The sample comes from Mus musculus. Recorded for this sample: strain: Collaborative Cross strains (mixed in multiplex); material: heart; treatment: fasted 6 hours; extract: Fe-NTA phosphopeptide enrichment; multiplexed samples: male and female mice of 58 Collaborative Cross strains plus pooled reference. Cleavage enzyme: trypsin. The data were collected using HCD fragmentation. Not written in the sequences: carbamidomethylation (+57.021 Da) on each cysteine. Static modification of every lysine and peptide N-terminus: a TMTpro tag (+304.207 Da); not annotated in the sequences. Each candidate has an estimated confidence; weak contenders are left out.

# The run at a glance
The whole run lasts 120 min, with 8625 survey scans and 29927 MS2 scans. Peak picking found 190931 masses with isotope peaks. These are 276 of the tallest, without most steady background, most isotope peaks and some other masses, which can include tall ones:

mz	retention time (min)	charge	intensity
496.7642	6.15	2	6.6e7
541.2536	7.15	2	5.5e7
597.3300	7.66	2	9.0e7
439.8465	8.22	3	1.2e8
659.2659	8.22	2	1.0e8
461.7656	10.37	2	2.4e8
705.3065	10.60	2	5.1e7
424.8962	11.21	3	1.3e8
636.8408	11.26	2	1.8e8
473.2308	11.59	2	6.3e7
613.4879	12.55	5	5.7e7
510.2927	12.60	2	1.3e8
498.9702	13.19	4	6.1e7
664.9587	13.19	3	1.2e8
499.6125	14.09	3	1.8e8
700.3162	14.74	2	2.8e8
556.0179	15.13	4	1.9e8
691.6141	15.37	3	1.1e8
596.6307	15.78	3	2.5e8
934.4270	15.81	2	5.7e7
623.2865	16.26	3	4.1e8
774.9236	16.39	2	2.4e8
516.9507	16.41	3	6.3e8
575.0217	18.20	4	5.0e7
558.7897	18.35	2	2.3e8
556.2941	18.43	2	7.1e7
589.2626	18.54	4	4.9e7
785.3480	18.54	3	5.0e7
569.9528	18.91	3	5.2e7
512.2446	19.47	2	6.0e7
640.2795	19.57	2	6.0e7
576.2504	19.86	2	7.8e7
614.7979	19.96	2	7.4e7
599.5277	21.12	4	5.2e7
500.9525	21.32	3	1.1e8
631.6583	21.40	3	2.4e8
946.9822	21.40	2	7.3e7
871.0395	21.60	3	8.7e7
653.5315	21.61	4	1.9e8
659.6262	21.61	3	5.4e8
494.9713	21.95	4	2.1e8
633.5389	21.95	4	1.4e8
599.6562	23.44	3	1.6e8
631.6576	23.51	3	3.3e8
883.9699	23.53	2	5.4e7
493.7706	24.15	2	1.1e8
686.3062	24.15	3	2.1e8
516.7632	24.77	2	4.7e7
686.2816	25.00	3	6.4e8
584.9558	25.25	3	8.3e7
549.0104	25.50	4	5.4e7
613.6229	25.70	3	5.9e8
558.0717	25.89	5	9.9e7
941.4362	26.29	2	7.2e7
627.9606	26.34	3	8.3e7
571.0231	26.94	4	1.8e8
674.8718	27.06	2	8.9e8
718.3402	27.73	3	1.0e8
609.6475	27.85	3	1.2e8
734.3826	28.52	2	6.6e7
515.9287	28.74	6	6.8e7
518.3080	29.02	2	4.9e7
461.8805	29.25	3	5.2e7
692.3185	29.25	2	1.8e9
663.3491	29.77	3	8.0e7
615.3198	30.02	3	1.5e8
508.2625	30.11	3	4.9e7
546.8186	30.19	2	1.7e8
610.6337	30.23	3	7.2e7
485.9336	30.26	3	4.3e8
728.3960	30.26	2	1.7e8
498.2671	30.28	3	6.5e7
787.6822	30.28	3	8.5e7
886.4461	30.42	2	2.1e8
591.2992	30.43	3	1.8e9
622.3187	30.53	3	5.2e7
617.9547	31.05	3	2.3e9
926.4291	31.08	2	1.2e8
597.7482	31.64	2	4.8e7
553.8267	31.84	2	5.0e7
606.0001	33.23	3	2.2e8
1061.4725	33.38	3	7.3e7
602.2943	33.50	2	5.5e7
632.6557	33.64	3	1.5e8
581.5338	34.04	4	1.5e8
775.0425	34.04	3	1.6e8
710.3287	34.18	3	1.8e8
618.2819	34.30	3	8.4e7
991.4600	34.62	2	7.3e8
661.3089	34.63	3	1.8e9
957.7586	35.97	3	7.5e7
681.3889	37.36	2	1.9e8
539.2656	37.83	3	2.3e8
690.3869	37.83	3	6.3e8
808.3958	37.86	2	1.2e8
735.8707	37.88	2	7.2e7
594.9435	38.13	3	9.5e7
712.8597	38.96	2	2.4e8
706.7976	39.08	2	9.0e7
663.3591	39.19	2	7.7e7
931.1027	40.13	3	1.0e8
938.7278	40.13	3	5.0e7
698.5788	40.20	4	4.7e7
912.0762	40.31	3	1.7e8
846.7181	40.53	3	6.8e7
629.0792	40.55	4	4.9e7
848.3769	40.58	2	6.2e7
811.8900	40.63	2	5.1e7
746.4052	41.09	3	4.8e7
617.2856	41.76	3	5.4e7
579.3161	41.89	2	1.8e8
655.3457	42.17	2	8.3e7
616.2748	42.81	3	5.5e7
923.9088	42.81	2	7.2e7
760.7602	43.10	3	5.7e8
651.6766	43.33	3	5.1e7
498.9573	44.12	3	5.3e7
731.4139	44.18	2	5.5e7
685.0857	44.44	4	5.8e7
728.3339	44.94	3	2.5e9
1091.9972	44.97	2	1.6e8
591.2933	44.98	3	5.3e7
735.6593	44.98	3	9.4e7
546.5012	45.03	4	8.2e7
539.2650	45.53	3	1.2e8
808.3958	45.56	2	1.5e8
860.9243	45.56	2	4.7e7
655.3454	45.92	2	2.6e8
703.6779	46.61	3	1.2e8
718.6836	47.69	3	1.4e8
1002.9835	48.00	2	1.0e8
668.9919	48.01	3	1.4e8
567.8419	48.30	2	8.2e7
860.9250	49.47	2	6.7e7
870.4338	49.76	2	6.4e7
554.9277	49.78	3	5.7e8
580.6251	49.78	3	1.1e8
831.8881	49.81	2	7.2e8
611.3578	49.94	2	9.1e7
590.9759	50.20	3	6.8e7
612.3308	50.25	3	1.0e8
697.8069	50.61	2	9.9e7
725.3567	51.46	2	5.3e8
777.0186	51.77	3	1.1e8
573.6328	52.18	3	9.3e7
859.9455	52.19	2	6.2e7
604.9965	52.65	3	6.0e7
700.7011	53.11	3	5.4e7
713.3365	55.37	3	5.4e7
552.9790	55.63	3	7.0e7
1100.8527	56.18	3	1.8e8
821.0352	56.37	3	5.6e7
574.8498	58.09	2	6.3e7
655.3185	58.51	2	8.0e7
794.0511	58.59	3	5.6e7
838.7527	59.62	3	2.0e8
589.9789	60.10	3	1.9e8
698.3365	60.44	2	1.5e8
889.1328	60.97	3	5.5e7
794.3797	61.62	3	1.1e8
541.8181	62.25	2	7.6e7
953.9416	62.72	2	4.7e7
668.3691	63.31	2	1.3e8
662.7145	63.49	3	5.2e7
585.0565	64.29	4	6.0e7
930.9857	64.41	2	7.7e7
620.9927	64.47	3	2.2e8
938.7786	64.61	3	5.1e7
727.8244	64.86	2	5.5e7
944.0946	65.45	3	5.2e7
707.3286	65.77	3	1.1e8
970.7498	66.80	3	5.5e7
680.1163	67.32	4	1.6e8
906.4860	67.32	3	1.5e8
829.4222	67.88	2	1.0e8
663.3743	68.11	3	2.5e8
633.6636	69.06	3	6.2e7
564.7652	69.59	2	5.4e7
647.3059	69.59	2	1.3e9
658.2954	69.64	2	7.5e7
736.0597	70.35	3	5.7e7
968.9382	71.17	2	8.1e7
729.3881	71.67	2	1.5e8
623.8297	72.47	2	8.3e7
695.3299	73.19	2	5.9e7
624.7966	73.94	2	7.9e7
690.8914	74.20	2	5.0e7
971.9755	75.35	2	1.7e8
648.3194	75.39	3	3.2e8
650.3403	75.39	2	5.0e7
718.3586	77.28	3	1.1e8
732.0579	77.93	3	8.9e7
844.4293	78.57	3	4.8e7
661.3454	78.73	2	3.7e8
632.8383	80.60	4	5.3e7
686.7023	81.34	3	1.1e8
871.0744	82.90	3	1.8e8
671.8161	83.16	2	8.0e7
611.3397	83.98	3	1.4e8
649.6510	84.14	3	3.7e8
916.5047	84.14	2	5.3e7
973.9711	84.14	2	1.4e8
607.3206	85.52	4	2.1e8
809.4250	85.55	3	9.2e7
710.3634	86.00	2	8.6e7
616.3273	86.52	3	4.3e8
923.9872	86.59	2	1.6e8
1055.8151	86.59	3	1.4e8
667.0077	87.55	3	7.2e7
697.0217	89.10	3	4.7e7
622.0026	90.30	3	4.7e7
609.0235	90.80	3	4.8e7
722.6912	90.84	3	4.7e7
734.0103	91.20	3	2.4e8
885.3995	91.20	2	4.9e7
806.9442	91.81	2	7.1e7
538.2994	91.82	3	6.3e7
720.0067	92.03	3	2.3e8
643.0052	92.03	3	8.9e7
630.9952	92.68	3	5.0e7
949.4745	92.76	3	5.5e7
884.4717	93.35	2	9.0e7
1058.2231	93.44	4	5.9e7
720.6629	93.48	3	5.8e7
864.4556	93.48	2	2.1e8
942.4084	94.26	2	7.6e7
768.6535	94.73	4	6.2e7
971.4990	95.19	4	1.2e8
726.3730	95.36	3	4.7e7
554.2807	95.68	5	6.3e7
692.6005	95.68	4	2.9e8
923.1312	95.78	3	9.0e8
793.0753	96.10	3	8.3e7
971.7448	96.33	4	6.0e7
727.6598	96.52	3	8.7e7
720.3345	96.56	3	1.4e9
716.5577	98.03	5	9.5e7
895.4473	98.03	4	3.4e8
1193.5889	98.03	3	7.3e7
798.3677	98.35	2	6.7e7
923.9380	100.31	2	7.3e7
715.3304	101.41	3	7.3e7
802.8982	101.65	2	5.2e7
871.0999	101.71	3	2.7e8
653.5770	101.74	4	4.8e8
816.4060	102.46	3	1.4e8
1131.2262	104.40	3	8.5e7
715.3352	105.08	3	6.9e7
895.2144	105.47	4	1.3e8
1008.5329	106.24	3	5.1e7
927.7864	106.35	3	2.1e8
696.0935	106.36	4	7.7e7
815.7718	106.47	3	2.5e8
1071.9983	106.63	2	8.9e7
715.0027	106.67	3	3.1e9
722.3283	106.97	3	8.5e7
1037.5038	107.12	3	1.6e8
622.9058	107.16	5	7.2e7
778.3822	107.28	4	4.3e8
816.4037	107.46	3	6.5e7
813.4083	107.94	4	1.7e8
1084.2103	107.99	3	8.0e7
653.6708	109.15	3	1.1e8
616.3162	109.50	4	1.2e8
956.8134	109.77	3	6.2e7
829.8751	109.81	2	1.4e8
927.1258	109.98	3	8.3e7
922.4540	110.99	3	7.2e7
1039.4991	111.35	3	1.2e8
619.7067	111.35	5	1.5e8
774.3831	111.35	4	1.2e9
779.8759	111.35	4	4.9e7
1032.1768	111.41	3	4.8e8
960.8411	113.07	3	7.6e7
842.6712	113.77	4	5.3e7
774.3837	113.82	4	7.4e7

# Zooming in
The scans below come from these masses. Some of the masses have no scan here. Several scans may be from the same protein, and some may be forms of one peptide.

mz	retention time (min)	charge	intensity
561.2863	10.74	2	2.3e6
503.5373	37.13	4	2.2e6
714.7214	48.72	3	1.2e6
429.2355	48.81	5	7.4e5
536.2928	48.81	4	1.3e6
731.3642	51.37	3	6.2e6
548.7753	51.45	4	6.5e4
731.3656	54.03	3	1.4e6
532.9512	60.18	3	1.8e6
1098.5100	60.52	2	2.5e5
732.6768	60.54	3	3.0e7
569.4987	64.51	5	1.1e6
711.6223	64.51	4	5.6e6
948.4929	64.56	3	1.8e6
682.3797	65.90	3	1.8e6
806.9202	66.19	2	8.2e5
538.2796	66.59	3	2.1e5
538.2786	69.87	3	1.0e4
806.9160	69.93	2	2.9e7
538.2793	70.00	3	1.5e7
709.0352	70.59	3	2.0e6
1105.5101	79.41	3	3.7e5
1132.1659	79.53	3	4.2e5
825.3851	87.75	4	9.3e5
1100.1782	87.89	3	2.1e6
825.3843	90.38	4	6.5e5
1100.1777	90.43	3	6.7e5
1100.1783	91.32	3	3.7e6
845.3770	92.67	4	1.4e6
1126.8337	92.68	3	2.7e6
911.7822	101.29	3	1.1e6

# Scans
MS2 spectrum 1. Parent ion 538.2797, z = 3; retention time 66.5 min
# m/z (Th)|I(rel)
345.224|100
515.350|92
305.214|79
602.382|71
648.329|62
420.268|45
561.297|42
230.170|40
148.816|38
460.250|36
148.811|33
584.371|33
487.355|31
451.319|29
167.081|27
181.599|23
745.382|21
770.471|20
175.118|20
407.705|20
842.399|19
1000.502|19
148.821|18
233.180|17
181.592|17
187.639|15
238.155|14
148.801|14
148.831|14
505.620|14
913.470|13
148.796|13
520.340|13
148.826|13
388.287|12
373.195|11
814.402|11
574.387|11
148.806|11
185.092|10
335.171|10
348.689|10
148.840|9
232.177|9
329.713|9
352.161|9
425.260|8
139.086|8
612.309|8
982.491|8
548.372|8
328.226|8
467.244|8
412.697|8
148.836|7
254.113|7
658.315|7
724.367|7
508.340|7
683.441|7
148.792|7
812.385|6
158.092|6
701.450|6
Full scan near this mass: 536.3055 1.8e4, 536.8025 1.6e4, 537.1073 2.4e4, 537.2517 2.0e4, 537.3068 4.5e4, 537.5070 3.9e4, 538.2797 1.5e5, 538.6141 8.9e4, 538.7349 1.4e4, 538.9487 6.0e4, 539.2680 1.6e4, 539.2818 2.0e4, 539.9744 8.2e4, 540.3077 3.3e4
Peptide: PLSVS(ph)PSTDGLR
Match probability: 99%
Peak labels: 158.092 y1-17, 167.081 internal PS-18, 175.118 y1, 185.092 internal PS, 305.214 tag ion, 345.224 y3, 373.195 y7^2, 407.705 y8-98^2, 460.250 y4, 487.355 a2, 505.620 precursor-98^3, 515.350 b2, 561.297 y5, 574.387 a3, 584.371 b3-18, 602.382 b3, 648.329 y6, 683.441 b4-18, 701.450 b4, 745.382 y7, 770.471 b5-98, 814.402 y8-98, 913.470 y9-98, 1000.502 y10-98

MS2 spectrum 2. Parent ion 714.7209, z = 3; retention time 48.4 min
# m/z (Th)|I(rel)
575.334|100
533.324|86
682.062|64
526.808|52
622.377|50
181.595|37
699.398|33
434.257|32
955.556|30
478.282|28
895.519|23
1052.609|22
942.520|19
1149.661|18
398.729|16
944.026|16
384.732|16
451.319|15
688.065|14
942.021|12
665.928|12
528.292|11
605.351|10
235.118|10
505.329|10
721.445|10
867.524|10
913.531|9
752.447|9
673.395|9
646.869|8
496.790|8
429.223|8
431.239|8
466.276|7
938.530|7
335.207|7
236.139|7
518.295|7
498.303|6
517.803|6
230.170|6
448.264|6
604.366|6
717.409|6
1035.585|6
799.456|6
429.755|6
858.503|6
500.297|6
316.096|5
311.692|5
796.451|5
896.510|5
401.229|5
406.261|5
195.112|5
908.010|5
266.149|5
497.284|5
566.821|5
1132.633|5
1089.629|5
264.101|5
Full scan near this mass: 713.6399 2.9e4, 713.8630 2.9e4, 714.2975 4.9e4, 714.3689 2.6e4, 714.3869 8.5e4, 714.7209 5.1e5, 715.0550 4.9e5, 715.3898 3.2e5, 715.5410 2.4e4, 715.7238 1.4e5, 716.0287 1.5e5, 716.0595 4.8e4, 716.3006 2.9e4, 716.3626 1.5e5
Peptide: EVPS(ph)PVPPPHVPPRPR
Match probability: 99%
Peak labels: 195.112 internal PP, 235.118 internal PH, 311.692 y5^2, 406.261 a1, 429.223 internal PPPH, 429.755 y7^2, 431.239 internal PPHV, 434.257 b1, 448.264 internal PPRP, 478.282 y8^2, 505.329 a2, 518.295 y9-17^2, 526.808 y9^2, 528.292 internal PPPHV, 533.324 b2, 566.821 y10-17^2, 575.334 y10^2, 605.351 y5-17, 622.377 y5, 673.395 y12^2, 682.062 precursor-98^3, 699.398 b4-98, 721.445 y6, 796.451 b5-98, 858.503 y7, 895.519 b6-98, 938.530 y8-17, 955.556 y8, 1035.585 y9-17, 1052.609 y9, 1089.629 b8-98, 1132.633 y10-17, 1149.661 y10

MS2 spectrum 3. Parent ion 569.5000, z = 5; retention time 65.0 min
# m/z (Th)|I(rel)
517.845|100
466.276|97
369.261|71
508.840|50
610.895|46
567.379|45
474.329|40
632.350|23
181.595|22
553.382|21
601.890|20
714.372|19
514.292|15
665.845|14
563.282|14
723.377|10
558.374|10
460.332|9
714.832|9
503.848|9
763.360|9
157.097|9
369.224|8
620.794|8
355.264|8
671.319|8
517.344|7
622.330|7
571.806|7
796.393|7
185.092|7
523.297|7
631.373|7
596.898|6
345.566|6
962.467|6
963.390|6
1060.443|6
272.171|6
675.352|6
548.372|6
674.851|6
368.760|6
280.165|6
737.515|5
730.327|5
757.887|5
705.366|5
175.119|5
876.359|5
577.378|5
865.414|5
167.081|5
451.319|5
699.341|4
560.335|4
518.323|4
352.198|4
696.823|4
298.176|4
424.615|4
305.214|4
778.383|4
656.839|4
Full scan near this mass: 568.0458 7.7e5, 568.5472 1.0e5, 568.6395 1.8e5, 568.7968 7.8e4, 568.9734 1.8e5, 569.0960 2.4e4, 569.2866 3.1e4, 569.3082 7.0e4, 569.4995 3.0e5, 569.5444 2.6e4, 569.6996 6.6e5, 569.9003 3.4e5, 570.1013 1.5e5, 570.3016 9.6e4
Peptide: KPLSVSPSTDGLRS(ph)PS(ph)PPPR
Match probability: 98%
Peak labels: 157.097 internal SP-28, 167.081 internal SP-18, 175.119 y1, 185.092 internal SP, 272.171 y2, 280.165 internal PLS-18, 298.176 internal PLS, 305.214 tag ion, 352.198 y3-17, 369.224 y3, 369.261 b1^2, 466.276 y4, 474.329 b3^2, 508.840 b4-18^2, 517.845 b4^2, 558.374 b5-18^2, 563.282 y10-98^2, 567.379 b5^2, 601.890 b6-18^2, 610.895 b6^2, 620.794 y11-98^2, 632.350 y6-98, 671.319 y12-98^2, 714.832 y13-98^2, 730.327 y6, 737.515 b1, 763.360 y14-98^2

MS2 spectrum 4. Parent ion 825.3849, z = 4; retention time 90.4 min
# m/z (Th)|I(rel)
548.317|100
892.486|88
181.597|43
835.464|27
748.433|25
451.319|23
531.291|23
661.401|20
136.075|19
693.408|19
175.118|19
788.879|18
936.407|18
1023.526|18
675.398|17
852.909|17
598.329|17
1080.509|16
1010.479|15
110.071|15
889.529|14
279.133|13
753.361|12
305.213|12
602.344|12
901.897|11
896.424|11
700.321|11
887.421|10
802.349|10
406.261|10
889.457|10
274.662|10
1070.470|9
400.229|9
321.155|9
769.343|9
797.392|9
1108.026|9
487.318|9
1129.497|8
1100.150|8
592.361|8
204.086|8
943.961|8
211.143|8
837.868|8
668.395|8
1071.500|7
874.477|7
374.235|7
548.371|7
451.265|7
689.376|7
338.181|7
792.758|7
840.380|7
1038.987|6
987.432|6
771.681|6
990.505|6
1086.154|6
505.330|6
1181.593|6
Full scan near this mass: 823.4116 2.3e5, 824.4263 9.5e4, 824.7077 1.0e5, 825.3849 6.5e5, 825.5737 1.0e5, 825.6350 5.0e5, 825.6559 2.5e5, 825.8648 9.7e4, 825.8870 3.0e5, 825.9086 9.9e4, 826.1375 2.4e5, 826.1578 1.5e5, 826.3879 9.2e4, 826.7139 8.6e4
Peptide: S(ph)LDSAETYSQHAQSLDGTMGSSIPLYR
Match probability: 99%
Peak labels: 110.071 imm(H), 136.075 imm(Y), 175.118 y1, 211.143 internal IP, 274.662 y4^2, 305.213 tag ion, 321.155 y2-17, 338.181 y2, 451.265 y3, 487.318 b2-98, 531.291 y4-17, 548.317 y4, 602.344 b3-98, 661.401 y5, 689.376 b4-98, 700.321 b3, 748.433 y6, 753.361 b11-98^2, 769.343 b4-18, 788.879 b12-98^2, 802.349 b11^2, 835.464 y7, 837.868 b12^2, 840.380 b5-18, 852.909 b13-98^2, 874.477 y8-18, 889.457 b6-98, 892.486 y8, 896.424 b14-98^2, 901.897 b13^2, 936.407 b14-18^2, 987.432 b6, 990.505 b7-98, 1010.479 b16-98^2, 1023.526 y9, 1038.987 b17-98^2, 1070.470 b7-18, 1129.497 b18-18^2, 1181.593 y11

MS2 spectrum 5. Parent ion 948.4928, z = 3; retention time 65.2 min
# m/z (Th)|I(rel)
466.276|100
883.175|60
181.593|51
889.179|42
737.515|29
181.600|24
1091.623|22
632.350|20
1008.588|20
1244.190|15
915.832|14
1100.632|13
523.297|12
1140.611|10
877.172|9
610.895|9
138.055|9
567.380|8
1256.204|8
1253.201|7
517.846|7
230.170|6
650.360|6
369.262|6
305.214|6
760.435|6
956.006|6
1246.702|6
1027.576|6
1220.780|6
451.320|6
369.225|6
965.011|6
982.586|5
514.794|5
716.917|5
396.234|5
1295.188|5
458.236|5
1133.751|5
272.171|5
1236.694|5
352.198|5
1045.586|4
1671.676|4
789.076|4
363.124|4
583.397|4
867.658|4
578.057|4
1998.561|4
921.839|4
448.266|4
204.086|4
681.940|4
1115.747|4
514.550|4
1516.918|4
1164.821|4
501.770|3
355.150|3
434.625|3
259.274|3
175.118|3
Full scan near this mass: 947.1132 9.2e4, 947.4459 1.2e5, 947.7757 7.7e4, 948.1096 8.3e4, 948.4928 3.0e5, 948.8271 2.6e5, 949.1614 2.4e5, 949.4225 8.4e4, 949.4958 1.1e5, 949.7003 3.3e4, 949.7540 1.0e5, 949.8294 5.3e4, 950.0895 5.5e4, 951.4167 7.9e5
Peptide: KPLSVSPS(ph)TDGLRSPS(ph)PPPR
Match probability: 35%
Lower-ranked matches: KPLSVSPST(ph)DGLRSPS(ph)PPPR (prob. 25%); KPLSVSPS(ph)TDGLRS(ph)PSPPPR (prob. 20%); KPLSVSPST(ph)DGLRS(ph)PSPPPR (prob. 15%)
The site of the modification is ambiguous.
Peak labels under the best match: 175.118 y1, 272.171 y2, 305.214 tag ion, 352.198 y3-17, 369.225 y3, 369.262 b1^2, 448.266 y4-18, 466.276 y4, 517.846 b4^2, 523.297 y10-98^2, 567.380 b5^2, 610.895 b6^2, 632.350 y6-98, 737.515 b1, 915.832 precursor-98^3, 1008.588 b14-98^2, 1045.586 y10-98, 1115.747 b5-18, 1133.751 b5, 1140.611 b16-98^2, 1220.780 b6

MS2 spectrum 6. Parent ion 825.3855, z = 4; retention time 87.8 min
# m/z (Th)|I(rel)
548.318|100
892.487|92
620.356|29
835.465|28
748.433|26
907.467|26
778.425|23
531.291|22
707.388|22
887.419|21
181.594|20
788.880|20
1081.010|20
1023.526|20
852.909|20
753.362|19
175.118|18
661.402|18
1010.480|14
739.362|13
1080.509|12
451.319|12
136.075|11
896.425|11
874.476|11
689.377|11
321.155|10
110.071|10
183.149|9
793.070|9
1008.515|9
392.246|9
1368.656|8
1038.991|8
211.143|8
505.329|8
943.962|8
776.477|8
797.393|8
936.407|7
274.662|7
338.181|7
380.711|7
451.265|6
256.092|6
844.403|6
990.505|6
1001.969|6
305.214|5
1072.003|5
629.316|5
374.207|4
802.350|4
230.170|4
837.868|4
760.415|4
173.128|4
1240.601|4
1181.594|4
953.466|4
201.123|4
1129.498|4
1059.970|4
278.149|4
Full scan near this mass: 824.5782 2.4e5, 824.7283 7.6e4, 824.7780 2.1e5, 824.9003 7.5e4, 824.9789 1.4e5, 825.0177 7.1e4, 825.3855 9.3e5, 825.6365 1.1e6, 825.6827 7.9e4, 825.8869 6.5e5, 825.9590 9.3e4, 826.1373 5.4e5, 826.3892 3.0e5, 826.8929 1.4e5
Same precursor as scan 4, but 3 min earlier. A modification may sit on another residue here, which would move the fragments between the two sites. Recurring here: that scan's y4, y4^2, y5, y6, y7, y8, y9 and y11.
Peptide: SLDSAETYS(ph)QHAQSLDGTMGSSIPLYR
Match probability: 95%
Peak labels: 110.071 imm(H), 136.075 imm(Y), 173.128 internal SL-28, 175.118 y1, 183.149 internal IP-28, 201.123 internal SL, 211.143 internal IP, 274.662 y4^2, 305.214 tag ion, 321.155 y2-17, 338.181 y2, 374.207 internal PLY, 392.246 b1, 451.265 y3, 505.329 b2, 531.291 y4-17, 548.318 y4, 620.356 b3, 661.402 y5, 689.377 b4-18, 707.388 b4, 748.433 y6, 753.362 b11-98^2, 760.415 b5-18, 778.425 b5, 788.880 b12-98^2, 802.350 b11^2, 835.465 y7, 837.868 b12^2, 852.909 b13-98^2, 874.476 y8-18, 892.487 y8, 896.425 b14-98^2, 907.467 b6, 936.407 b14-18^2, 990.505 b7-18, 1008.515 b7, 1010.480 b16-98^2, 1023.526 y9, 1038.991 b17-98^2, 1129.498 b18-18^2, 1181.594 y11, 1240.601 b9-98, 1368.656 b10-98

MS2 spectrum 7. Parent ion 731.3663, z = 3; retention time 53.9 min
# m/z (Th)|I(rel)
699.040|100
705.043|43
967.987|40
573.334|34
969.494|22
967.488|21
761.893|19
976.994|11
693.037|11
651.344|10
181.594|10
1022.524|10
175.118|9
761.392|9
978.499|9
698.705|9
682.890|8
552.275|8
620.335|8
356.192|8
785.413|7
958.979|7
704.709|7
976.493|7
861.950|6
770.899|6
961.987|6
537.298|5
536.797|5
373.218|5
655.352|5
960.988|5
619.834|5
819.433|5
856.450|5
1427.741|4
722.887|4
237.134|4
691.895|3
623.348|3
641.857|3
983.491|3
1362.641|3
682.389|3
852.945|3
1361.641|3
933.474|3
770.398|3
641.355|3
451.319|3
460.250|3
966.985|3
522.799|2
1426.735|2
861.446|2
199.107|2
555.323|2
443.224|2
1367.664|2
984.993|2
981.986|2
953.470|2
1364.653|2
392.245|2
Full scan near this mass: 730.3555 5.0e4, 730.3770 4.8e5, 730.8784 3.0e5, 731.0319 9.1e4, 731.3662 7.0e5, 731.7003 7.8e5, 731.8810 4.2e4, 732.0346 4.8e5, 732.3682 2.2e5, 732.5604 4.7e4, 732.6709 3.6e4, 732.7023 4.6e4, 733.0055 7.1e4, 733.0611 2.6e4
Peptide: SCVPAPRPS(ph)APDLSPTR
Match probability: 99%
Peak labels: 175.118 y1, 356.192 y3-17, 373.218 y3, 392.245 b1, 443.224 y4-17, 460.250 y4, 536.797 b7^2, 537.298 b7^2 13C, 552.275 b2, 555.323 y5-18, 573.334 y5, 619.834 b9-98^2, 620.335 b9-98^2 13C, 623.348 a3, 651.344 b3, 655.352 b10-98^2, 698.705 precursor-98^3, 761.392 b12-98^2, 785.413 y7, 819.433 b5, 856.450 y8, 861.446 b14-98^2, 1022.524 y10-98

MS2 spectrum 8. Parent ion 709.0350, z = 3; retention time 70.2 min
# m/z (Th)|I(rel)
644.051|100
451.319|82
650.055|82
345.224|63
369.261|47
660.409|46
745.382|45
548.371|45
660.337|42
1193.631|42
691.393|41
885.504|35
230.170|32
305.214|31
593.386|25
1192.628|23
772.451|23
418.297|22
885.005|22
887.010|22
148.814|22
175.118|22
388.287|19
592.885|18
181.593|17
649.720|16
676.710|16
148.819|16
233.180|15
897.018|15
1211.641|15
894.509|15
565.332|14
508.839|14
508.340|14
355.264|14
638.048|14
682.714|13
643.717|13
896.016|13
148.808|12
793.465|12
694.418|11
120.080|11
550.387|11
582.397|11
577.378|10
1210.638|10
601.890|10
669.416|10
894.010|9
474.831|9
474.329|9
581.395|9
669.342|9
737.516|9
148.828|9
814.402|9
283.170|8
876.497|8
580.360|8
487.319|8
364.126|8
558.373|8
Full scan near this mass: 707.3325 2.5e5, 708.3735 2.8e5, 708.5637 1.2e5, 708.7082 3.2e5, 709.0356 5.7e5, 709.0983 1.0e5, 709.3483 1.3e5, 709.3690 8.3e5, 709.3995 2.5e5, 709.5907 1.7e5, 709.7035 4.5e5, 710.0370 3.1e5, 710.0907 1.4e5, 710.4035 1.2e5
Relative to scan 1, the neutral mass is about 512.27 Da heavier. The peaks in common include scan 1's y1, y3 and y7.
Peptide: KPLS(ph)VS(ph)PSTDGLR
Match probability: 98%
Peak labels: 175.118 y1, 305.214 tag ion, 345.224 y3, 369.261 b1^2, 474.329 b3^2, 474.831 b3^2 13C, 508.839 b4-98^2, 558.373 b5-98^2, 737.516 b1, 745.382 y7, 814.402 y8-98

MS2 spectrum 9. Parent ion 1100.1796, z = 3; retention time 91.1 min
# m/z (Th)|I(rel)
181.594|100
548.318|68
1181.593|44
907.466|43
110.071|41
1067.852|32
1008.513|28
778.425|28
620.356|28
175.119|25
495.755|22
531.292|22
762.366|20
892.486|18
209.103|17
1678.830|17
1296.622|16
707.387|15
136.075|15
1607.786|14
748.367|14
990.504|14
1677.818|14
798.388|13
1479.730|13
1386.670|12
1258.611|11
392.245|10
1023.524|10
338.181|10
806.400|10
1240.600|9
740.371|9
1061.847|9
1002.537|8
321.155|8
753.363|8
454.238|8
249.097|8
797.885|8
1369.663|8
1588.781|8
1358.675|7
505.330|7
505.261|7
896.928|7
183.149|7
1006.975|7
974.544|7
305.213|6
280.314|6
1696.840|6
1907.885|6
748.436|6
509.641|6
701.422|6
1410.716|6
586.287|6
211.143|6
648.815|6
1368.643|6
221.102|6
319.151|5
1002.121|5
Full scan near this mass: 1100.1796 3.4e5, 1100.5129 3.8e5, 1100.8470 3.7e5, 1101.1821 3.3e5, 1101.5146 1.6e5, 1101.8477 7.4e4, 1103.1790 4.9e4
Same neutral mass as scan 6, at another charge, but 3 min later. A modification may sit on another residue here, which would move the fragments between the two sites. Shared peaks include scan 6's b7, y1, y2, y4, y6, y8, y9 and y11.
Peptide: SLDSAETYSQHAQS(ph)LDGTMGSSIPLYR
Match probability: 99%
Peak labels: 110.071 imm(H), 136.075 imm(Y), 175.119 y1, 183.149 internal IP-28, 209.103 internal HA, 211.143 internal IP, 305.213 tag ion, 321.155 y2-17, 338.181 y2, 392.245 b1, 505.330 b2, 531.292 y4-17, 548.318 y4, 620.356 b3, 648.815 y12^2, 707.387 b4, 748.436 y6, 753.363 b11-18^2, 762.366 b11^2, 778.425 b5, 797.885 b12^2, 798.388 b12^2 13C, 892.486 y8, 907.466 b6, 990.504 b7-18, 1008.513 b7, 1023.524 y9, 1181.593 y11, 1240.600 b9-18, 1258.611 b9, 1296.622 y12, 1358.675 a10, 1386.670 b10, 1677.818 y16-98, 1678.830 y16-98 13C

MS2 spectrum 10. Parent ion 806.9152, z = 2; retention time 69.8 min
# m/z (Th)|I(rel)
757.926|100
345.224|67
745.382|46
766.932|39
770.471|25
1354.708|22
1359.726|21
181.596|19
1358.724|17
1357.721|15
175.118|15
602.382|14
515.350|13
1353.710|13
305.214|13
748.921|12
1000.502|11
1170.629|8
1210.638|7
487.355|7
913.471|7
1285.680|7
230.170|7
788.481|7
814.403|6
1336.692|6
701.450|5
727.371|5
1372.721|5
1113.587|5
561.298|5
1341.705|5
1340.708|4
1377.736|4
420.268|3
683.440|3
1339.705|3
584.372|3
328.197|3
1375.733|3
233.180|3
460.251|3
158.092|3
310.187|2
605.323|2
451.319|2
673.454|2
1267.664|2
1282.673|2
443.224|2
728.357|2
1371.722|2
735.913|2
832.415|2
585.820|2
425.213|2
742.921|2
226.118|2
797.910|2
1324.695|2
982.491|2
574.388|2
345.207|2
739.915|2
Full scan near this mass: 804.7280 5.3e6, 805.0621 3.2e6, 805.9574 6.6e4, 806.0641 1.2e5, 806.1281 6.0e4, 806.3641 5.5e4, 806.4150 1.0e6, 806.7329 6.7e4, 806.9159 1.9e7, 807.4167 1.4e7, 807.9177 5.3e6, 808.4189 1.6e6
Same neutral mass as scan 1, in a different charge state, but 3 min later. Shared peaks include that scan's b2, b3, b4, y1, y3, y4, y5 and y7.
Peptide: PLSVS(ph)PSTDGLR
Match probability: 98%
Peak labels: 158.092 y1-17, 175.118 y1, 305.214 tag ion, 328.197 y3-17, 345.224 y3, 443.224 y4-17, 460.251 y4, 487.355 a2, 515.350 b2, 561.298 y5, 574.388 a3, 584.372 b3-18, 602.382 b3, 673.454 a4, 683.440 b4-18, 701.450 b4, 727.371 y7-18, 728.357 y7-17, 745.382 y7, 757.926 precursor-98^2, 770.471 b5-98, 797.910 precursor-18^2, 814.403 y8-98, 913.471 y9-98, 1000.502 y10-98, 1113.587 y11-98, 1170.629 b9-98

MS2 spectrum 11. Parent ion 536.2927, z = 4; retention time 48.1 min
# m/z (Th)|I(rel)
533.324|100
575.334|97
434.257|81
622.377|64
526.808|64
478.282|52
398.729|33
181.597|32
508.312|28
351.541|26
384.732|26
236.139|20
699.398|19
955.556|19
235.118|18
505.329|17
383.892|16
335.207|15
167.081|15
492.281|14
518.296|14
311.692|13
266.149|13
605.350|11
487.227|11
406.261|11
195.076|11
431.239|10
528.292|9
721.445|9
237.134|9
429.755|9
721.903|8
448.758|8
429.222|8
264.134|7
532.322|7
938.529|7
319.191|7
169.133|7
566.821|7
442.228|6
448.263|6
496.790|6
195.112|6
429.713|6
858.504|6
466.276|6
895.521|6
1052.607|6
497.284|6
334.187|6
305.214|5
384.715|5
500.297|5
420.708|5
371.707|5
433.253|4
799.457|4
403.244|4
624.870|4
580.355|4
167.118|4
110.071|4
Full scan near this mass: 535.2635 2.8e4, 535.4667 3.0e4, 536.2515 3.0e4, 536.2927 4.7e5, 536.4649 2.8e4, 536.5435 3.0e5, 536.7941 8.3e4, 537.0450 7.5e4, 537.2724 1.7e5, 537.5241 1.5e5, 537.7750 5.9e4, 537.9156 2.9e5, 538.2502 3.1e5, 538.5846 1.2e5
Same neutral mass as scan 2, at another charge and at about the same time. The peaks in common include scan 2's y6, y7, y7^2, y8, y8^2, y9, y9^2 and y10^2.
Peptide: EVPS(ph)PVPPPHVPPRPR
Match probability: 99%
Peak labels: 110.071 imm(H), 167.118 internal PP-28, 195.112 internal PP, 235.118 internal PH, 237.134 internal HV, 305.214 tag ion, 311.692 y5^2, 319.191 y8^3, 334.187 internal PHV, 351.541 y9^3, 383.892 y10^3, 406.261 a1, 429.222 internal PPPH, 429.755 y7^2, 431.239 internal PPHV, 434.257 b1, 448.263 internal PPRP, 478.282 y8^2, 505.329 a2, 518.296 y9-17^2, 526.808 y9^2, 528.292 internal PPPHV, 533.324 b2, 566.821 y10-17^2, 575.334 y10^2, 605.350 y5-17, 622.377 y5, 624.870 y11^2, 699.398 b4-98, 721.445 y6, 858.504 y7, 895.521 b6-98, 938.529 y8-17, 955.556 y8, 1052.607 y9

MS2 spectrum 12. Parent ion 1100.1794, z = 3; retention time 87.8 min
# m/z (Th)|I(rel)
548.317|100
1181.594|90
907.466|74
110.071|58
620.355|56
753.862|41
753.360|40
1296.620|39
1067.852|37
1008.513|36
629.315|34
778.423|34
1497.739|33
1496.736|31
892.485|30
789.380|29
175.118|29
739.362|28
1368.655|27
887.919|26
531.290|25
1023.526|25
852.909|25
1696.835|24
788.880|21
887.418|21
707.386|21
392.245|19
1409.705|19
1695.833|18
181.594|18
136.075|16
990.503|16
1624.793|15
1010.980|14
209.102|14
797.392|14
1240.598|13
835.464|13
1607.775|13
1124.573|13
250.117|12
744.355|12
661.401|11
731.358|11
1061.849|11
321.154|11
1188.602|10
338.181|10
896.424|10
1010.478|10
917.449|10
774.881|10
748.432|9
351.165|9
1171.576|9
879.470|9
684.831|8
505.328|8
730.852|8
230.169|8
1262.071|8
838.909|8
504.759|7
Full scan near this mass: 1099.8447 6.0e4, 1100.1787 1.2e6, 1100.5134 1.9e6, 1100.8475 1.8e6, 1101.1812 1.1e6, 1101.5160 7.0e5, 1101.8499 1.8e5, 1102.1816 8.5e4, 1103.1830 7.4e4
Same precursor as scan 9, but 3 min earlier. A modification may sit on another residue here, which would move the fragments between the two sites. The peaks in common include that scan's y1, y2, y4, y6, y8, y9, y11 and y12.
Peptide: SLDSAETYS(ph)QHAQSLDGTMGSSIPLYR
Match probability: 99%
Peak labels: 110.071 imm(H), 136.075 imm(Y), 175.118 y1, 209.102 internal HA, 321.154 y2-17, 338.181 y2, 392.245 b1, 505.328 b2, 531.290 y4-17, 548.317 y4, 620.355 b3, 661.401 y5, 707.386 b4, 748.432 y6, 753.360 b11-98^2, 753.862 b11-98^2 13C, 778.423 b5, 788.880 b12-98^2, 789.380 b12-98^2 13C, 835.464 y7, 852.909 b13-98^2, 879.470 a6, 892.485 y8, 896.424 b14-98^2, 907.466 b6, 990.503 b7-18, 1008.513 b7, 1010.478 b16-98^2, 1010.980 b16-98^2 13C, 1023.526 y9, 1124.573 y10, 1171.576 b8, 1181.594 y11, 1240.598 b9-98, 1296.620 y12, 1368.655 b10-98, 1409.705 y13, 1496.736 y14, 1497.739 y14 13C, 1607.775 y15-17, 1624.793 y15, 1695.833 y16, 1696.835 y16 13C

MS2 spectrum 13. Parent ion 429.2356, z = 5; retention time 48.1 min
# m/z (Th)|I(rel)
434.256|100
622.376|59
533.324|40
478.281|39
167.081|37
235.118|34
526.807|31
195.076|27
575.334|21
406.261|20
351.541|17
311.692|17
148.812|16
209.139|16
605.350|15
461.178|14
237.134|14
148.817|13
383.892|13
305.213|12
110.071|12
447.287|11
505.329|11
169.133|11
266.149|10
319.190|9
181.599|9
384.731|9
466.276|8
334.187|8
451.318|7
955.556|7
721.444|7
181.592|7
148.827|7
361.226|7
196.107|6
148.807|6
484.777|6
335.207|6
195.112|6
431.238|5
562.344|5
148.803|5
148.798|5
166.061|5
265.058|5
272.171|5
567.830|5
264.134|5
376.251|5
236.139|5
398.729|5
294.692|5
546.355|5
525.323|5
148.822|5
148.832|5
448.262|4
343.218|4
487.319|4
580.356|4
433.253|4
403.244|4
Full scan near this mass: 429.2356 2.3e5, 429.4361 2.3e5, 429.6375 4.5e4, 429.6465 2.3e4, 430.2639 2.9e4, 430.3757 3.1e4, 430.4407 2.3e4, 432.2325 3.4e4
Same neutral mass as scan 11, in a different charge state and at about the same time. Recurring here: that scan's y6, y8, y8^2, y8^3, y9^2, y9^3, y10^2 and y10^3.
Peptide: EVPS(ph)PVPPPHVPPRPR
Match probability: 99%
Peak labels: 110.071 imm(H), 195.112 internal PP, 209.139 internal HV-28, 235.118 internal PH, 237.134 internal HV, 265.058 internal PS(ph), 272.171 y2, 305.213 tag ion, 311.692 y5^2, 319.190 y8^3, 334.187 internal PHV, 351.541 y9^3, 361.226 y6^2, 383.892 y10^3, 406.261 a1, 431.238 internal PPHV, 434.256 b1, 448.262 internal PPRP, 461.178 internal VPS(ph)P, 478.281 y8^2, 505.329 a2, 525.323 y4, 526.807 y9^2, 533.324 b2, 575.334 y10^2, 605.350 y5-17, 622.376 y5, 721.444 y6, 955.556 y8

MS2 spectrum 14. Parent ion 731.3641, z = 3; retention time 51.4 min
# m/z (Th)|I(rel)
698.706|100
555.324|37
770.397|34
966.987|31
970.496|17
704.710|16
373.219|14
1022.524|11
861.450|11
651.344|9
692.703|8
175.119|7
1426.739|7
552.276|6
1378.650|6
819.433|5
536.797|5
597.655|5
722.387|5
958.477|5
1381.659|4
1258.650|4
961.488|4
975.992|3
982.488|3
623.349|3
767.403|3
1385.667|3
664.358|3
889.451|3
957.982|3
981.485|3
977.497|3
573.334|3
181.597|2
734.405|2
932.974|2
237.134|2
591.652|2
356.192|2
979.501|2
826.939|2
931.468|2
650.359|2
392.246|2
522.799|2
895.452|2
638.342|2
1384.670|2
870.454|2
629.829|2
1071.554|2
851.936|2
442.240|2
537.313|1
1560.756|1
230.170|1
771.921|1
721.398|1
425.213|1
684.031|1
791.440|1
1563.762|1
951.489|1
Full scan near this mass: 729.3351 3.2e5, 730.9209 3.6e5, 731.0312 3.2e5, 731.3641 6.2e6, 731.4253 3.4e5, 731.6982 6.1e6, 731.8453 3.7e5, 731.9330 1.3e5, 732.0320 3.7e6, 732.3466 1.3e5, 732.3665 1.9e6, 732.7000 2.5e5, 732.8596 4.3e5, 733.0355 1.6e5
The same precursor as scan 7, but 2 min earlier. A modification may sit on another residue here, which would move the fragments between the two sites. The peaks in common include that scan's b1, b2, b3, b5, b7^2, y1 and y3.
Peptide: SCVPAPRPSAPDLS(ph)PTR
Match probability: 99%
Peak labels: 175.119 y1, 356.192 y3-17, 373.219 y3, 392.246 b1, 442.240 y4-98, 536.797 b7^2, 552.276 b2, 555.324 y5-98, 623.349 a3, 638.342 y12-98^2, 651.344 b3, 664.358 b10^2, 698.706 precursor-98^3, 722.387 y14-98^2, 767.403 y7-98, 770.397 b12^2, 771.921 y15-98^2, 791.440 a5, 819.433 b5, 826.939 b13^2, 851.936 y16-98^2, 861.450 b14-98^2, 1022.524 y10-98

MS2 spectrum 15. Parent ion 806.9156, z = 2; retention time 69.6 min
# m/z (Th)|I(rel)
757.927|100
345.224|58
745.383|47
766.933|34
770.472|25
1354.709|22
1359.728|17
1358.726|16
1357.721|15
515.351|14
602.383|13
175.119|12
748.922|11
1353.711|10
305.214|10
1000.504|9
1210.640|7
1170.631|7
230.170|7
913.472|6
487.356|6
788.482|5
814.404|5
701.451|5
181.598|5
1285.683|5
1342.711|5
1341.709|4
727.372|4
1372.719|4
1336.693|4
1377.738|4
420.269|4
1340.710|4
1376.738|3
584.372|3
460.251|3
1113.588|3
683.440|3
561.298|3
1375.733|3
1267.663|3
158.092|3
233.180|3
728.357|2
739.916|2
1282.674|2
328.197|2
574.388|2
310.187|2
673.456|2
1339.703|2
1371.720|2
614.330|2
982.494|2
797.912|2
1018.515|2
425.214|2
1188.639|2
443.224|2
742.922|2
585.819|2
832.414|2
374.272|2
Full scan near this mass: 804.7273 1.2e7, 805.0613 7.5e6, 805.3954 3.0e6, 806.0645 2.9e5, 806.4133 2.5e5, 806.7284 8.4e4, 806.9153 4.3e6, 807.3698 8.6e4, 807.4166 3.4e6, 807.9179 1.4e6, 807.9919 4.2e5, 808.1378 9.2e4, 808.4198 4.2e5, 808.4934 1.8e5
Same neutral mass as scan 1, at another charge, but 3 min later. Shared peaks include scan 1's b2, b3, b4, y1, y3, y4, y5 and y7.
Peptide: PLSVS(ph)PSTDGLR
Match probability: 98%
Peak labels: 158.092 y1-17, 175.119 y1, 305.214 tag ion, 328.197 y3-17, 345.224 y3, 374.272 a1, 443.224 y4-17, 460.251 y4, 487.356 a2, 515.351 b2, 561.298 y5, 574.388 a3, 584.372 b3-18, 602.383 b3, 673.456 a4, 683.440 b4-18, 701.451 b4, 727.372 y7-18, 728.357 y7-17, 745.383 y7, 757.927 precursor-98^2, 770.472 b5-98, 797.912 precursor-18^2, 814.404 y8-98, 913.472 y9-98, 1000.504 y10-98, 1113.588 y11-98, 1170.631 b9-98

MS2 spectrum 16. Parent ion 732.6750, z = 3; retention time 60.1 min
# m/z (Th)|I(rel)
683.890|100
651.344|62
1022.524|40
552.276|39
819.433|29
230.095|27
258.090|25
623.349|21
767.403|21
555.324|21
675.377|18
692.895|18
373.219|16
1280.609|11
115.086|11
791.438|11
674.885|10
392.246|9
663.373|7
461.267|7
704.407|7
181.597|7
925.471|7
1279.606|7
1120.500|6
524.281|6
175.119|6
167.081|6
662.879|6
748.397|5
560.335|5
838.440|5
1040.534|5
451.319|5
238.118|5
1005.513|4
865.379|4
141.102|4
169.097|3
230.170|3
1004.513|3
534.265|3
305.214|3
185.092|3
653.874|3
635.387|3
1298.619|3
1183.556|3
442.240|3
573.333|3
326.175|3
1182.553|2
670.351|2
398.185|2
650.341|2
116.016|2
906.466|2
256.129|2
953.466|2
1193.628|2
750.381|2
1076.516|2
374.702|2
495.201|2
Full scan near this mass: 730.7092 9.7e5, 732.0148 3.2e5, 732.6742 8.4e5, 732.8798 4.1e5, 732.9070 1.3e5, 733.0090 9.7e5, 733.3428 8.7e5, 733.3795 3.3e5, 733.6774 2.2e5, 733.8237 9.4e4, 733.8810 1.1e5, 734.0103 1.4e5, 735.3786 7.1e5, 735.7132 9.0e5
Peptide: SCVPAPCPSAPDLS(ph)PTR
Match probability: 99%
Peak labels: 141.102 internal PA-28, 167.081 internal PS-18, 169.097 internal PA, 175.119 y1, 185.092 internal PS, 230.095 internal PC-28, 238.118 internal PSA-18, 256.129 internal PSA, 258.090 internal PC, 305.214 tag ion, 373.219 y3, 392.246 b1, 442.240 y4-98, 524.281 a2, 534.265 b2-18, 552.276 b2, 555.324 y5-98, 623.349 a3, 651.344 b3, 670.351 y6-98, 748.397 b4, 767.403 y7-98, 791.438 a5, 819.433 b5, 838.440 y8-98, 865.379 y7, 925.471 y9-98, 1022.524 y10-98, 1076.516 b7, 1120.500 y10, 1182.553 y11-98, 1183.556 y11-98 13C, 1279.606 y12-98

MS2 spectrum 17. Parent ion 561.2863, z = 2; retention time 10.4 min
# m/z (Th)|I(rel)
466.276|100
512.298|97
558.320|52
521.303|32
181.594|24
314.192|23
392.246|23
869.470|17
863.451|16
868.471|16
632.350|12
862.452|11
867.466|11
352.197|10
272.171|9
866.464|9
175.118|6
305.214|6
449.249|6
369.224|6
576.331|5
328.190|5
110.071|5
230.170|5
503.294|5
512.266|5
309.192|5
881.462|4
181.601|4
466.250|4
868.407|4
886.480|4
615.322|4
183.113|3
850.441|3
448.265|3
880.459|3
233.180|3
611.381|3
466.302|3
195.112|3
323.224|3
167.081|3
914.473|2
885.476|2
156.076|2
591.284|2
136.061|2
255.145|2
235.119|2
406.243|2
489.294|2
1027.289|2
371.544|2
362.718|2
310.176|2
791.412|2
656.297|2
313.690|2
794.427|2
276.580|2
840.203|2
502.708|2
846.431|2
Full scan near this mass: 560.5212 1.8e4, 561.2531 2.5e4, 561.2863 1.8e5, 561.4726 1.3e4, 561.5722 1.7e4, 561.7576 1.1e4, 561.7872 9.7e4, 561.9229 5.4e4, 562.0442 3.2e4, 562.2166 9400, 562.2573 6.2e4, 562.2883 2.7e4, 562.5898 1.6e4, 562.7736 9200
Compared with scan 3, this peptide measures about 1721.91 Da lighter. Recurring here: scan 3's y1, y2, y3 and y4.
Peptide: SPS(ph)PPPR
Match probability: 99%
Peak labels: 175.118 y1, 195.112 internal PP, 255.145 y2-17, 272.171 y2, 305.214 tag ion, 352.197 y3-17, 369.224 y3, 392.246 b1, 448.265 y4-18, 449.249 y4-17, 466.276 y4, 489.294 b2, 512.298 precursor-98^2, 558.320 b3-98, 632.350 y6-98, 656.297 b3

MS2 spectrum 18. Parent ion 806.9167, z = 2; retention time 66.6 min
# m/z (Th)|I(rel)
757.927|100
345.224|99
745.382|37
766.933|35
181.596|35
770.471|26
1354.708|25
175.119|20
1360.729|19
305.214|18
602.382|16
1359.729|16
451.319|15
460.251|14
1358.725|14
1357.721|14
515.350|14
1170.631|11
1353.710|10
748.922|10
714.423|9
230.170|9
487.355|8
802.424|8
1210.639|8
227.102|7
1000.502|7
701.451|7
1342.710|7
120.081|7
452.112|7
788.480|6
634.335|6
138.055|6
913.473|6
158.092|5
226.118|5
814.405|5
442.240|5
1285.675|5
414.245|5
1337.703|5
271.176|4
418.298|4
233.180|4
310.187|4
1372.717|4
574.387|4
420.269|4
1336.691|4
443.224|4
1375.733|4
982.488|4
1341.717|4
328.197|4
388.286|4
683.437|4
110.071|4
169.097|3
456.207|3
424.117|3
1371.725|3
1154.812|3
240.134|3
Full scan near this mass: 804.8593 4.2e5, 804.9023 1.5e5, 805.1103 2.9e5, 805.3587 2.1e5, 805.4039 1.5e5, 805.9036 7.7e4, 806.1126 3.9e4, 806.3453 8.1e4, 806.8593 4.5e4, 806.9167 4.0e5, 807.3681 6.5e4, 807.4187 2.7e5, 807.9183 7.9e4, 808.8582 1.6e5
Same neutral mass as scan 1, at another charge and at about the same time. The peaks in common include that scan's b2, b3, b4, y1, y3, y4 and y7.
Peptide: PLSVS(ph)PSTDGLR
Match probability: 98%
Peak labels: 158.092 y1-17, 175.119 y1, 271.176 y2-17, 305.214 tag ion, 328.197 y3-17, 345.224 y3, 442.240 y4-18, 443.224 y4-17, 460.251 y4, 487.355 a2, 515.350 b2, 574.387 a3, 602.382 b3, 683.437 b4-18, 701.451 b4, 745.382 y7, 757.927 precursor-98^2, 770.471 b5-98, 814.405 y8-98, 913.473 y9-98, 1000.502 y10-98, 1170.631 b9-98

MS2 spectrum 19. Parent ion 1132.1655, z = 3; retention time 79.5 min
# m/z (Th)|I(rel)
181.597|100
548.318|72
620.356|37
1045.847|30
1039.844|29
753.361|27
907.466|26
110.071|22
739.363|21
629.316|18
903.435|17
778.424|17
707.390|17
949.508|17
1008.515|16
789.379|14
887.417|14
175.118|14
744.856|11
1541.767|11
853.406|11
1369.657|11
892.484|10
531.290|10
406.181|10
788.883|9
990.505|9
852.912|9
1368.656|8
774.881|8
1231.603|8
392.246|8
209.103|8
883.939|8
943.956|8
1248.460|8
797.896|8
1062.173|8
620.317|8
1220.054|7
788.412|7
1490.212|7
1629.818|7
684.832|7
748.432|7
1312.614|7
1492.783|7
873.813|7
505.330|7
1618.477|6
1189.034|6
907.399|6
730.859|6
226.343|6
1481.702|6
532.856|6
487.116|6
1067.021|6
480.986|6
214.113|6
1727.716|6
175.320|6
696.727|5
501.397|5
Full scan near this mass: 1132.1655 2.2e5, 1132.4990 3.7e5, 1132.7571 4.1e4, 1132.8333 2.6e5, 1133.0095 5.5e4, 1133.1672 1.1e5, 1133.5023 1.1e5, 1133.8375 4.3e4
Against scan 9, this peptide measures about 95.96 Da heavier. Shared peaks include scan 9's b4, b5, b6, b7, y1, y4, y6 and y8.
Peptide: SLDSAETYS(ph)QHAQS(ph)LDGTM(ox)GSSIPLYR
Match probability: 90%
Lower-ranked matches: SLDSAETYS(ph)QHAQSLDGT(ph)M(ox)GSSIPLYR (prob. 5%)
The site of the modification is ambiguous.
Peak labels under the best match: 110.071 imm(H), 175.118 y1, 392.246 b1, 505.330 b2, 531.290 y4-17, 548.318 y4, 620.356 b3, 707.390 b4, 748.432 y6, 753.361 b11-98^2, 778.424 b5, 788.883 b12-98^2, 789.379 b12-98^2 13C, 852.912 b13-98^2, 892.484 y8, 907.466 b6, 990.505 b7-18, 1008.515 b7, 1312.614 y12, 1368.656 b10-98, 1369.657 b10-98 13C

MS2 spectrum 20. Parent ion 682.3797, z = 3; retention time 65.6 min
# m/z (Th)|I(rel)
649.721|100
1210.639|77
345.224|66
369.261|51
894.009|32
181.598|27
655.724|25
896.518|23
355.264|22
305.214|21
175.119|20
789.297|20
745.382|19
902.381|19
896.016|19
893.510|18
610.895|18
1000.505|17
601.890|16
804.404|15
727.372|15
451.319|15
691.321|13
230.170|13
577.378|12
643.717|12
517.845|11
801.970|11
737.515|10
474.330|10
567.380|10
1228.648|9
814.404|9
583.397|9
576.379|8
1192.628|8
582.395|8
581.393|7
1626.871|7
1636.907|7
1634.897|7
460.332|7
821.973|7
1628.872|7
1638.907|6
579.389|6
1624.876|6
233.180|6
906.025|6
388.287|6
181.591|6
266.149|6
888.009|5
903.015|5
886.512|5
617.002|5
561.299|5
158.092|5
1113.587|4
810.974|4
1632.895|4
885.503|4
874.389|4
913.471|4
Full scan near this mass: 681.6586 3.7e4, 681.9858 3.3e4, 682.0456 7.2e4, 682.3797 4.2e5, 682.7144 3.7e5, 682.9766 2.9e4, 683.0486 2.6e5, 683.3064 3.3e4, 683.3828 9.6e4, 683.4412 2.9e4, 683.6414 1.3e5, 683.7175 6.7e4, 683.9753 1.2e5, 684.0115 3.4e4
Relative to scan 8, this peptide measures about 79.97 Da lighter. Recurring here: scan 8's b1, b1^2, b3^2, y1, y3 and y7.
Peptide: KPLSVS(ph)PSTDGLR
Match probability: 98%
Peak labels: 158.092 y1-17, 175.119 y1, 305.214 tag ion, 345.224 y3, 369.261 b1^2, 474.330 b3^2, 517.845 b4^2, 561.299 y5, 567.380 b5^2, 601.890 b6-98^2, 649.721 precursor-98^3, 727.372 y7-18, 737.515 b1, 745.382 y7, 801.970 b10-98^2, 814.404 y8-98, 913.471 y9-98, 1000.505 y10-98, 1113.587 y11-98, 1210.639 y12-98

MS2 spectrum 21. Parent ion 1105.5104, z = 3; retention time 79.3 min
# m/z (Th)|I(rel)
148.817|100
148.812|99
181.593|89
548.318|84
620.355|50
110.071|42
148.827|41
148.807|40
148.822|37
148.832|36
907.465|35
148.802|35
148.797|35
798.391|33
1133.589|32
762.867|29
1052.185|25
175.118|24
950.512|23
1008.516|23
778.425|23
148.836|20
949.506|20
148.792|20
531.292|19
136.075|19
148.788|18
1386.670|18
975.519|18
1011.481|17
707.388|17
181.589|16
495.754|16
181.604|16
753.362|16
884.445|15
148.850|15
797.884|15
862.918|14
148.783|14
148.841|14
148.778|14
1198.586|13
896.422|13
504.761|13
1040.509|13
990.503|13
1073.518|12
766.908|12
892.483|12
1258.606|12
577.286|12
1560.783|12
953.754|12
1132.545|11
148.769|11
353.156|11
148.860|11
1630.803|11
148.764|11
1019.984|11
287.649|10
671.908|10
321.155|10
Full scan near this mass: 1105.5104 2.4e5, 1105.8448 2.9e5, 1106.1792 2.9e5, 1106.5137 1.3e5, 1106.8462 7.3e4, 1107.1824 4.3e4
Relative to scan 19, the neutral mass is about 79.97 Da lighter. Recurring here: that scan's b3, b4, b5, b6, b7, y1, y4 and y8.
Peptide: SLDSAETYSQHAQS(ph)LDGTM(ox)GSSIPLYR
Match probability: 80%
Lower-ranked matches: SLDSAETYSQHAQSLDGT(ph)M(ox)GSSIPLYR (prob. 10%)
The site of the modification is ambiguous.
Peak labels under the best match: 110.071 imm(H), 136.075 imm(Y), 175.118 y1, 321.155 y2-17, 353.156 internal SQH, 531.292 y4-17, 548.318 y4, 620.355 b3, 707.388 b4, 753.362 b11-18^2, 778.425 b5, 797.884 b12^2, 892.483 y8, 896.422 b14-98^2, 907.465 b6, 975.519 y9-64, 990.503 b7-18, 1008.516 b7, 1133.589 y11-64, 1258.606 b9, 1386.670 b10

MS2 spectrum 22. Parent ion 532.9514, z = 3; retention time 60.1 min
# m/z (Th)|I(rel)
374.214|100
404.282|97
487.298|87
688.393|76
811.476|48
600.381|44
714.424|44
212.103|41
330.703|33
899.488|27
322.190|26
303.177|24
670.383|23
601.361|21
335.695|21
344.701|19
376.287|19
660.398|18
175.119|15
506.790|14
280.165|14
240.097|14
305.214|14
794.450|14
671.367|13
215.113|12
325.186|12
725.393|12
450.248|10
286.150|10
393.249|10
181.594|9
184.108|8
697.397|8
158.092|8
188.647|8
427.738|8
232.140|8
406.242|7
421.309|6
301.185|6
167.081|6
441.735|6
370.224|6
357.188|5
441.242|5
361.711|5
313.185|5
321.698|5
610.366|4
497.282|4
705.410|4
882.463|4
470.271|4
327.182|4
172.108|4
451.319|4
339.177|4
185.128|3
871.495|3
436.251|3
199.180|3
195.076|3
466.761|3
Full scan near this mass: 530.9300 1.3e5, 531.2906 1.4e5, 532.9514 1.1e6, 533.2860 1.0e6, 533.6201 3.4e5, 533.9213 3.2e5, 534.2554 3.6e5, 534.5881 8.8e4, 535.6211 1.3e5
Peptide: VQS(ph)SPNLLAAGR
Match probability: 80%
Lower-ranked matches: VQSS(ph)PNLLAAGR (prob. 15%)
The site of the modification is ambiguous.
Peak labels under the best match: 158.092 y1-17, 175.119 y1, 184.108 internal PN-28, 185.128 internal LA, 212.103 internal PN, 215.113 y2-17, 232.140 y2, 286.150 y3-17, 303.177 y3, 305.214 tag ion, 313.185 internal LAAG, 325.186 internal PNL, 357.188 y4-17, 374.214 y4, 376.287 a1, 404.282 b1, 406.242 y8^2, 441.242 y9-17^2, 470.271 y5-17, 487.298 y5, 600.381 y6, 601.361 b3-98, 688.393 b4-98, 697.397 y7-17, 714.424 y7, 794.450 y8-17, 811.476 y8, 899.488 b6-98

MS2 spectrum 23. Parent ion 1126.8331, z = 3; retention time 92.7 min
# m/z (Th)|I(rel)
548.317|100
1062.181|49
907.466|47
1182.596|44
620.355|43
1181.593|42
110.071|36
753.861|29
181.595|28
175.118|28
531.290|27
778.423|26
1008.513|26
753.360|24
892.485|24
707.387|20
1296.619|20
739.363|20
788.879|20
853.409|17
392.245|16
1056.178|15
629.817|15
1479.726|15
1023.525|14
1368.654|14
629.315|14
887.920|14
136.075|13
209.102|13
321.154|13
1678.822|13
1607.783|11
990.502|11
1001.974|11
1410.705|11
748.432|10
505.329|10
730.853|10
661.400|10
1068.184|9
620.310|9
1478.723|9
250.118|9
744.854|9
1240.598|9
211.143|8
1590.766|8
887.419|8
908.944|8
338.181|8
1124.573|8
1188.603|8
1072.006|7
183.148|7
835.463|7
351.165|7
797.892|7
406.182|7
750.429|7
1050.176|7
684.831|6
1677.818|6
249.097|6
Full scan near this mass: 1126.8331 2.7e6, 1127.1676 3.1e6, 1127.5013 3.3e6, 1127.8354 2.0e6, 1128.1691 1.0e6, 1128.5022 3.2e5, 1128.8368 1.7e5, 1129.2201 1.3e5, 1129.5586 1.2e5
Compared with scan 9, this peptide measures about 79.96 Da heavier. Shared peaks include scan 9's y1, y2, y4, y6, y8, y9, y11 and y12.
Peptide: SLDSAETYS(ph)QHAQS(ph)LDGTMGSSIPLYR
Match probability: 98%
Peak labels: 110.071 imm(H), 136.075 imm(Y), 175.118 y1, 183.148 internal IP-28, 209.102 internal HA, 211.143 internal IP, 321.154 y2-17, 338.181 y2, 392.245 b1, 505.329 b2, 531.290 y4-17, 548.317 y4, 620.355 b3, 661.400 y5, 707.387 b4, 748.432 y6, 750.429 a5, 753.360 b11-98^2, 753.861 b11-98^2 13C, 778.423 b5, 788.879 b12-98^2, 835.463 y7, 892.485 y8, 907.466 b6, 990.502 b7-18, 1008.513 b7, 1023.525 y9, 1124.573 y10, 1181.593 y11, 1182.596 y11 13C, 1240.598 b9-98, 1296.619 y12, 1368.654 b10-98, 1478.723 y14-98, 1479.726 y14-98 13C, 1677.818 y16-98

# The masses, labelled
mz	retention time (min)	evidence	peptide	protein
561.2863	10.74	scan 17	SPS(ph)PPPR	Sorbs2 (or a close relative)
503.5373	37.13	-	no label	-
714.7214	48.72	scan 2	EVPS(ph)PVPPPHVPPRPR	Sorbs2 (or a close relative)
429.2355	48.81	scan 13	EVPS(ph)PVPPPHVPPRPR	Sorbs2 (or a close relative)
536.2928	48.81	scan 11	EVPS(ph)PVPPPHVPPRPR	Sorbs2 (or a close relative)
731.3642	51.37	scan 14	SCVPAPRPSAPDLS(ph)PTR	a variant or close relative of Sorbs2
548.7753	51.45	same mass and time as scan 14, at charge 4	SCVPAPRPSAPDLS(ph)PTR	a variant or close relative of Sorbs2
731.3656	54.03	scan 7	SCVPAPRPS(ph)APDLSPTR	a variant or close relative of Sorbs2
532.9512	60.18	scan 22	VQS(ph)SPNLLAAGR (site uncertain)	Sorbs2 (or a close relative)
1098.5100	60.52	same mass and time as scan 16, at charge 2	SCVPAPCPSAPDLS(ph)PTR	Sorbs2
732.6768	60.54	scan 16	SCVPAPCPSAPDLS(ph)PTR	Sorbs2
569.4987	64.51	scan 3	KPLSVSPSTDGLRS(ph)PS(ph)PPPR	Sorbs2 (or a close relative)
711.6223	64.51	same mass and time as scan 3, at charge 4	KPLSVSPSTDGLRS(ph)PS(ph)PPPR	Sorbs2 (or a close relative)
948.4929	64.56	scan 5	KPLSVSPS(ph)TDGLRSPS(ph)PPPR (site uncertain)	Sorbs2 (or a close relative)
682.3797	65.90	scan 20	KPLSVS(ph)PSTDGLR	Sorbs2 (or a close relative)
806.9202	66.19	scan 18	PLSVS(ph)PSTDGLR	Sorbs2 (or a close relative)
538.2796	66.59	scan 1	PLSVS(ph)PSTDGLR	Sorbs2 (or a close relative)
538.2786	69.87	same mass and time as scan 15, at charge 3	PLSVS(ph)PSTDGLR	Sorbs2 (or a close relative)
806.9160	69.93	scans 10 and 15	PLSVS(ph)PSTDGLR	Sorbs2 (or a close relative)
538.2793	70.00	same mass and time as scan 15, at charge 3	PLSVS(ph)PSTDGLR	Sorbs2 (or a close relative)
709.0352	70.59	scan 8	KPLS(ph)VS(ph)PSTDGLR	Sorbs2 (or a close relative)
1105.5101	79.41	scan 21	SLDSAETYSQHAQS(ph)LDGTM(ox)GSSIPLYR (site uncertain)	Sorbs2 (or a close relative)
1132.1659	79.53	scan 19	SLDSAETYS(ph)QHAQS(ph)LDGTM(ox)GSSIPLYR (site uncertain)	Sorbs2 (or a close relative)
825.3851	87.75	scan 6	SLDSAETYS(ph)QHAQSLDGTMGSSIPLYR	Sorbs2 (or a close relative)
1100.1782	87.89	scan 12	SLDSAETYS(ph)QHAQSLDGTMGSSIPLYR	Sorbs2 (or a close relative)
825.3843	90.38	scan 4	S(ph)LDSAETYSQHAQSLDGTMGSSIPLYR	Sorbs2 (or a close relative)
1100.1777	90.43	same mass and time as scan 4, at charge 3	S(ph)LDSAETYSQHAQSLDGTMGSSIPLYR	Sorbs2 (or a close relative)
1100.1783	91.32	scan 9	SLDSAETYSQHAQS(ph)LDGTMGSSIPLYR	Sorbs2 (or a close relative)
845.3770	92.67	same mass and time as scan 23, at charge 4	SLDSAETYS(ph)QHAQS(ph)LDGTMGSSIPLYR	Sorbs2 (or a close relative)
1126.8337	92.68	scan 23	SLDSAETYS(ph)QHAQS(ph)LDGTMGSSIPLYR	Sorbs2 (or a close relative)
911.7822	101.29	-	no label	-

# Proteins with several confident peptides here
- Scans 1, 2, 3, 4, 5, 6, 7, 8, 9, 10, 11, 12, 13, 14, 15, 16, 17, 18, 19, 20, 21, 22 and 23: 9 peptides of Isoform 5 of Sorbin and SH3 domain-containing protein 2 (Sorbs2, Q3UTJ2-5) or of its close relatives.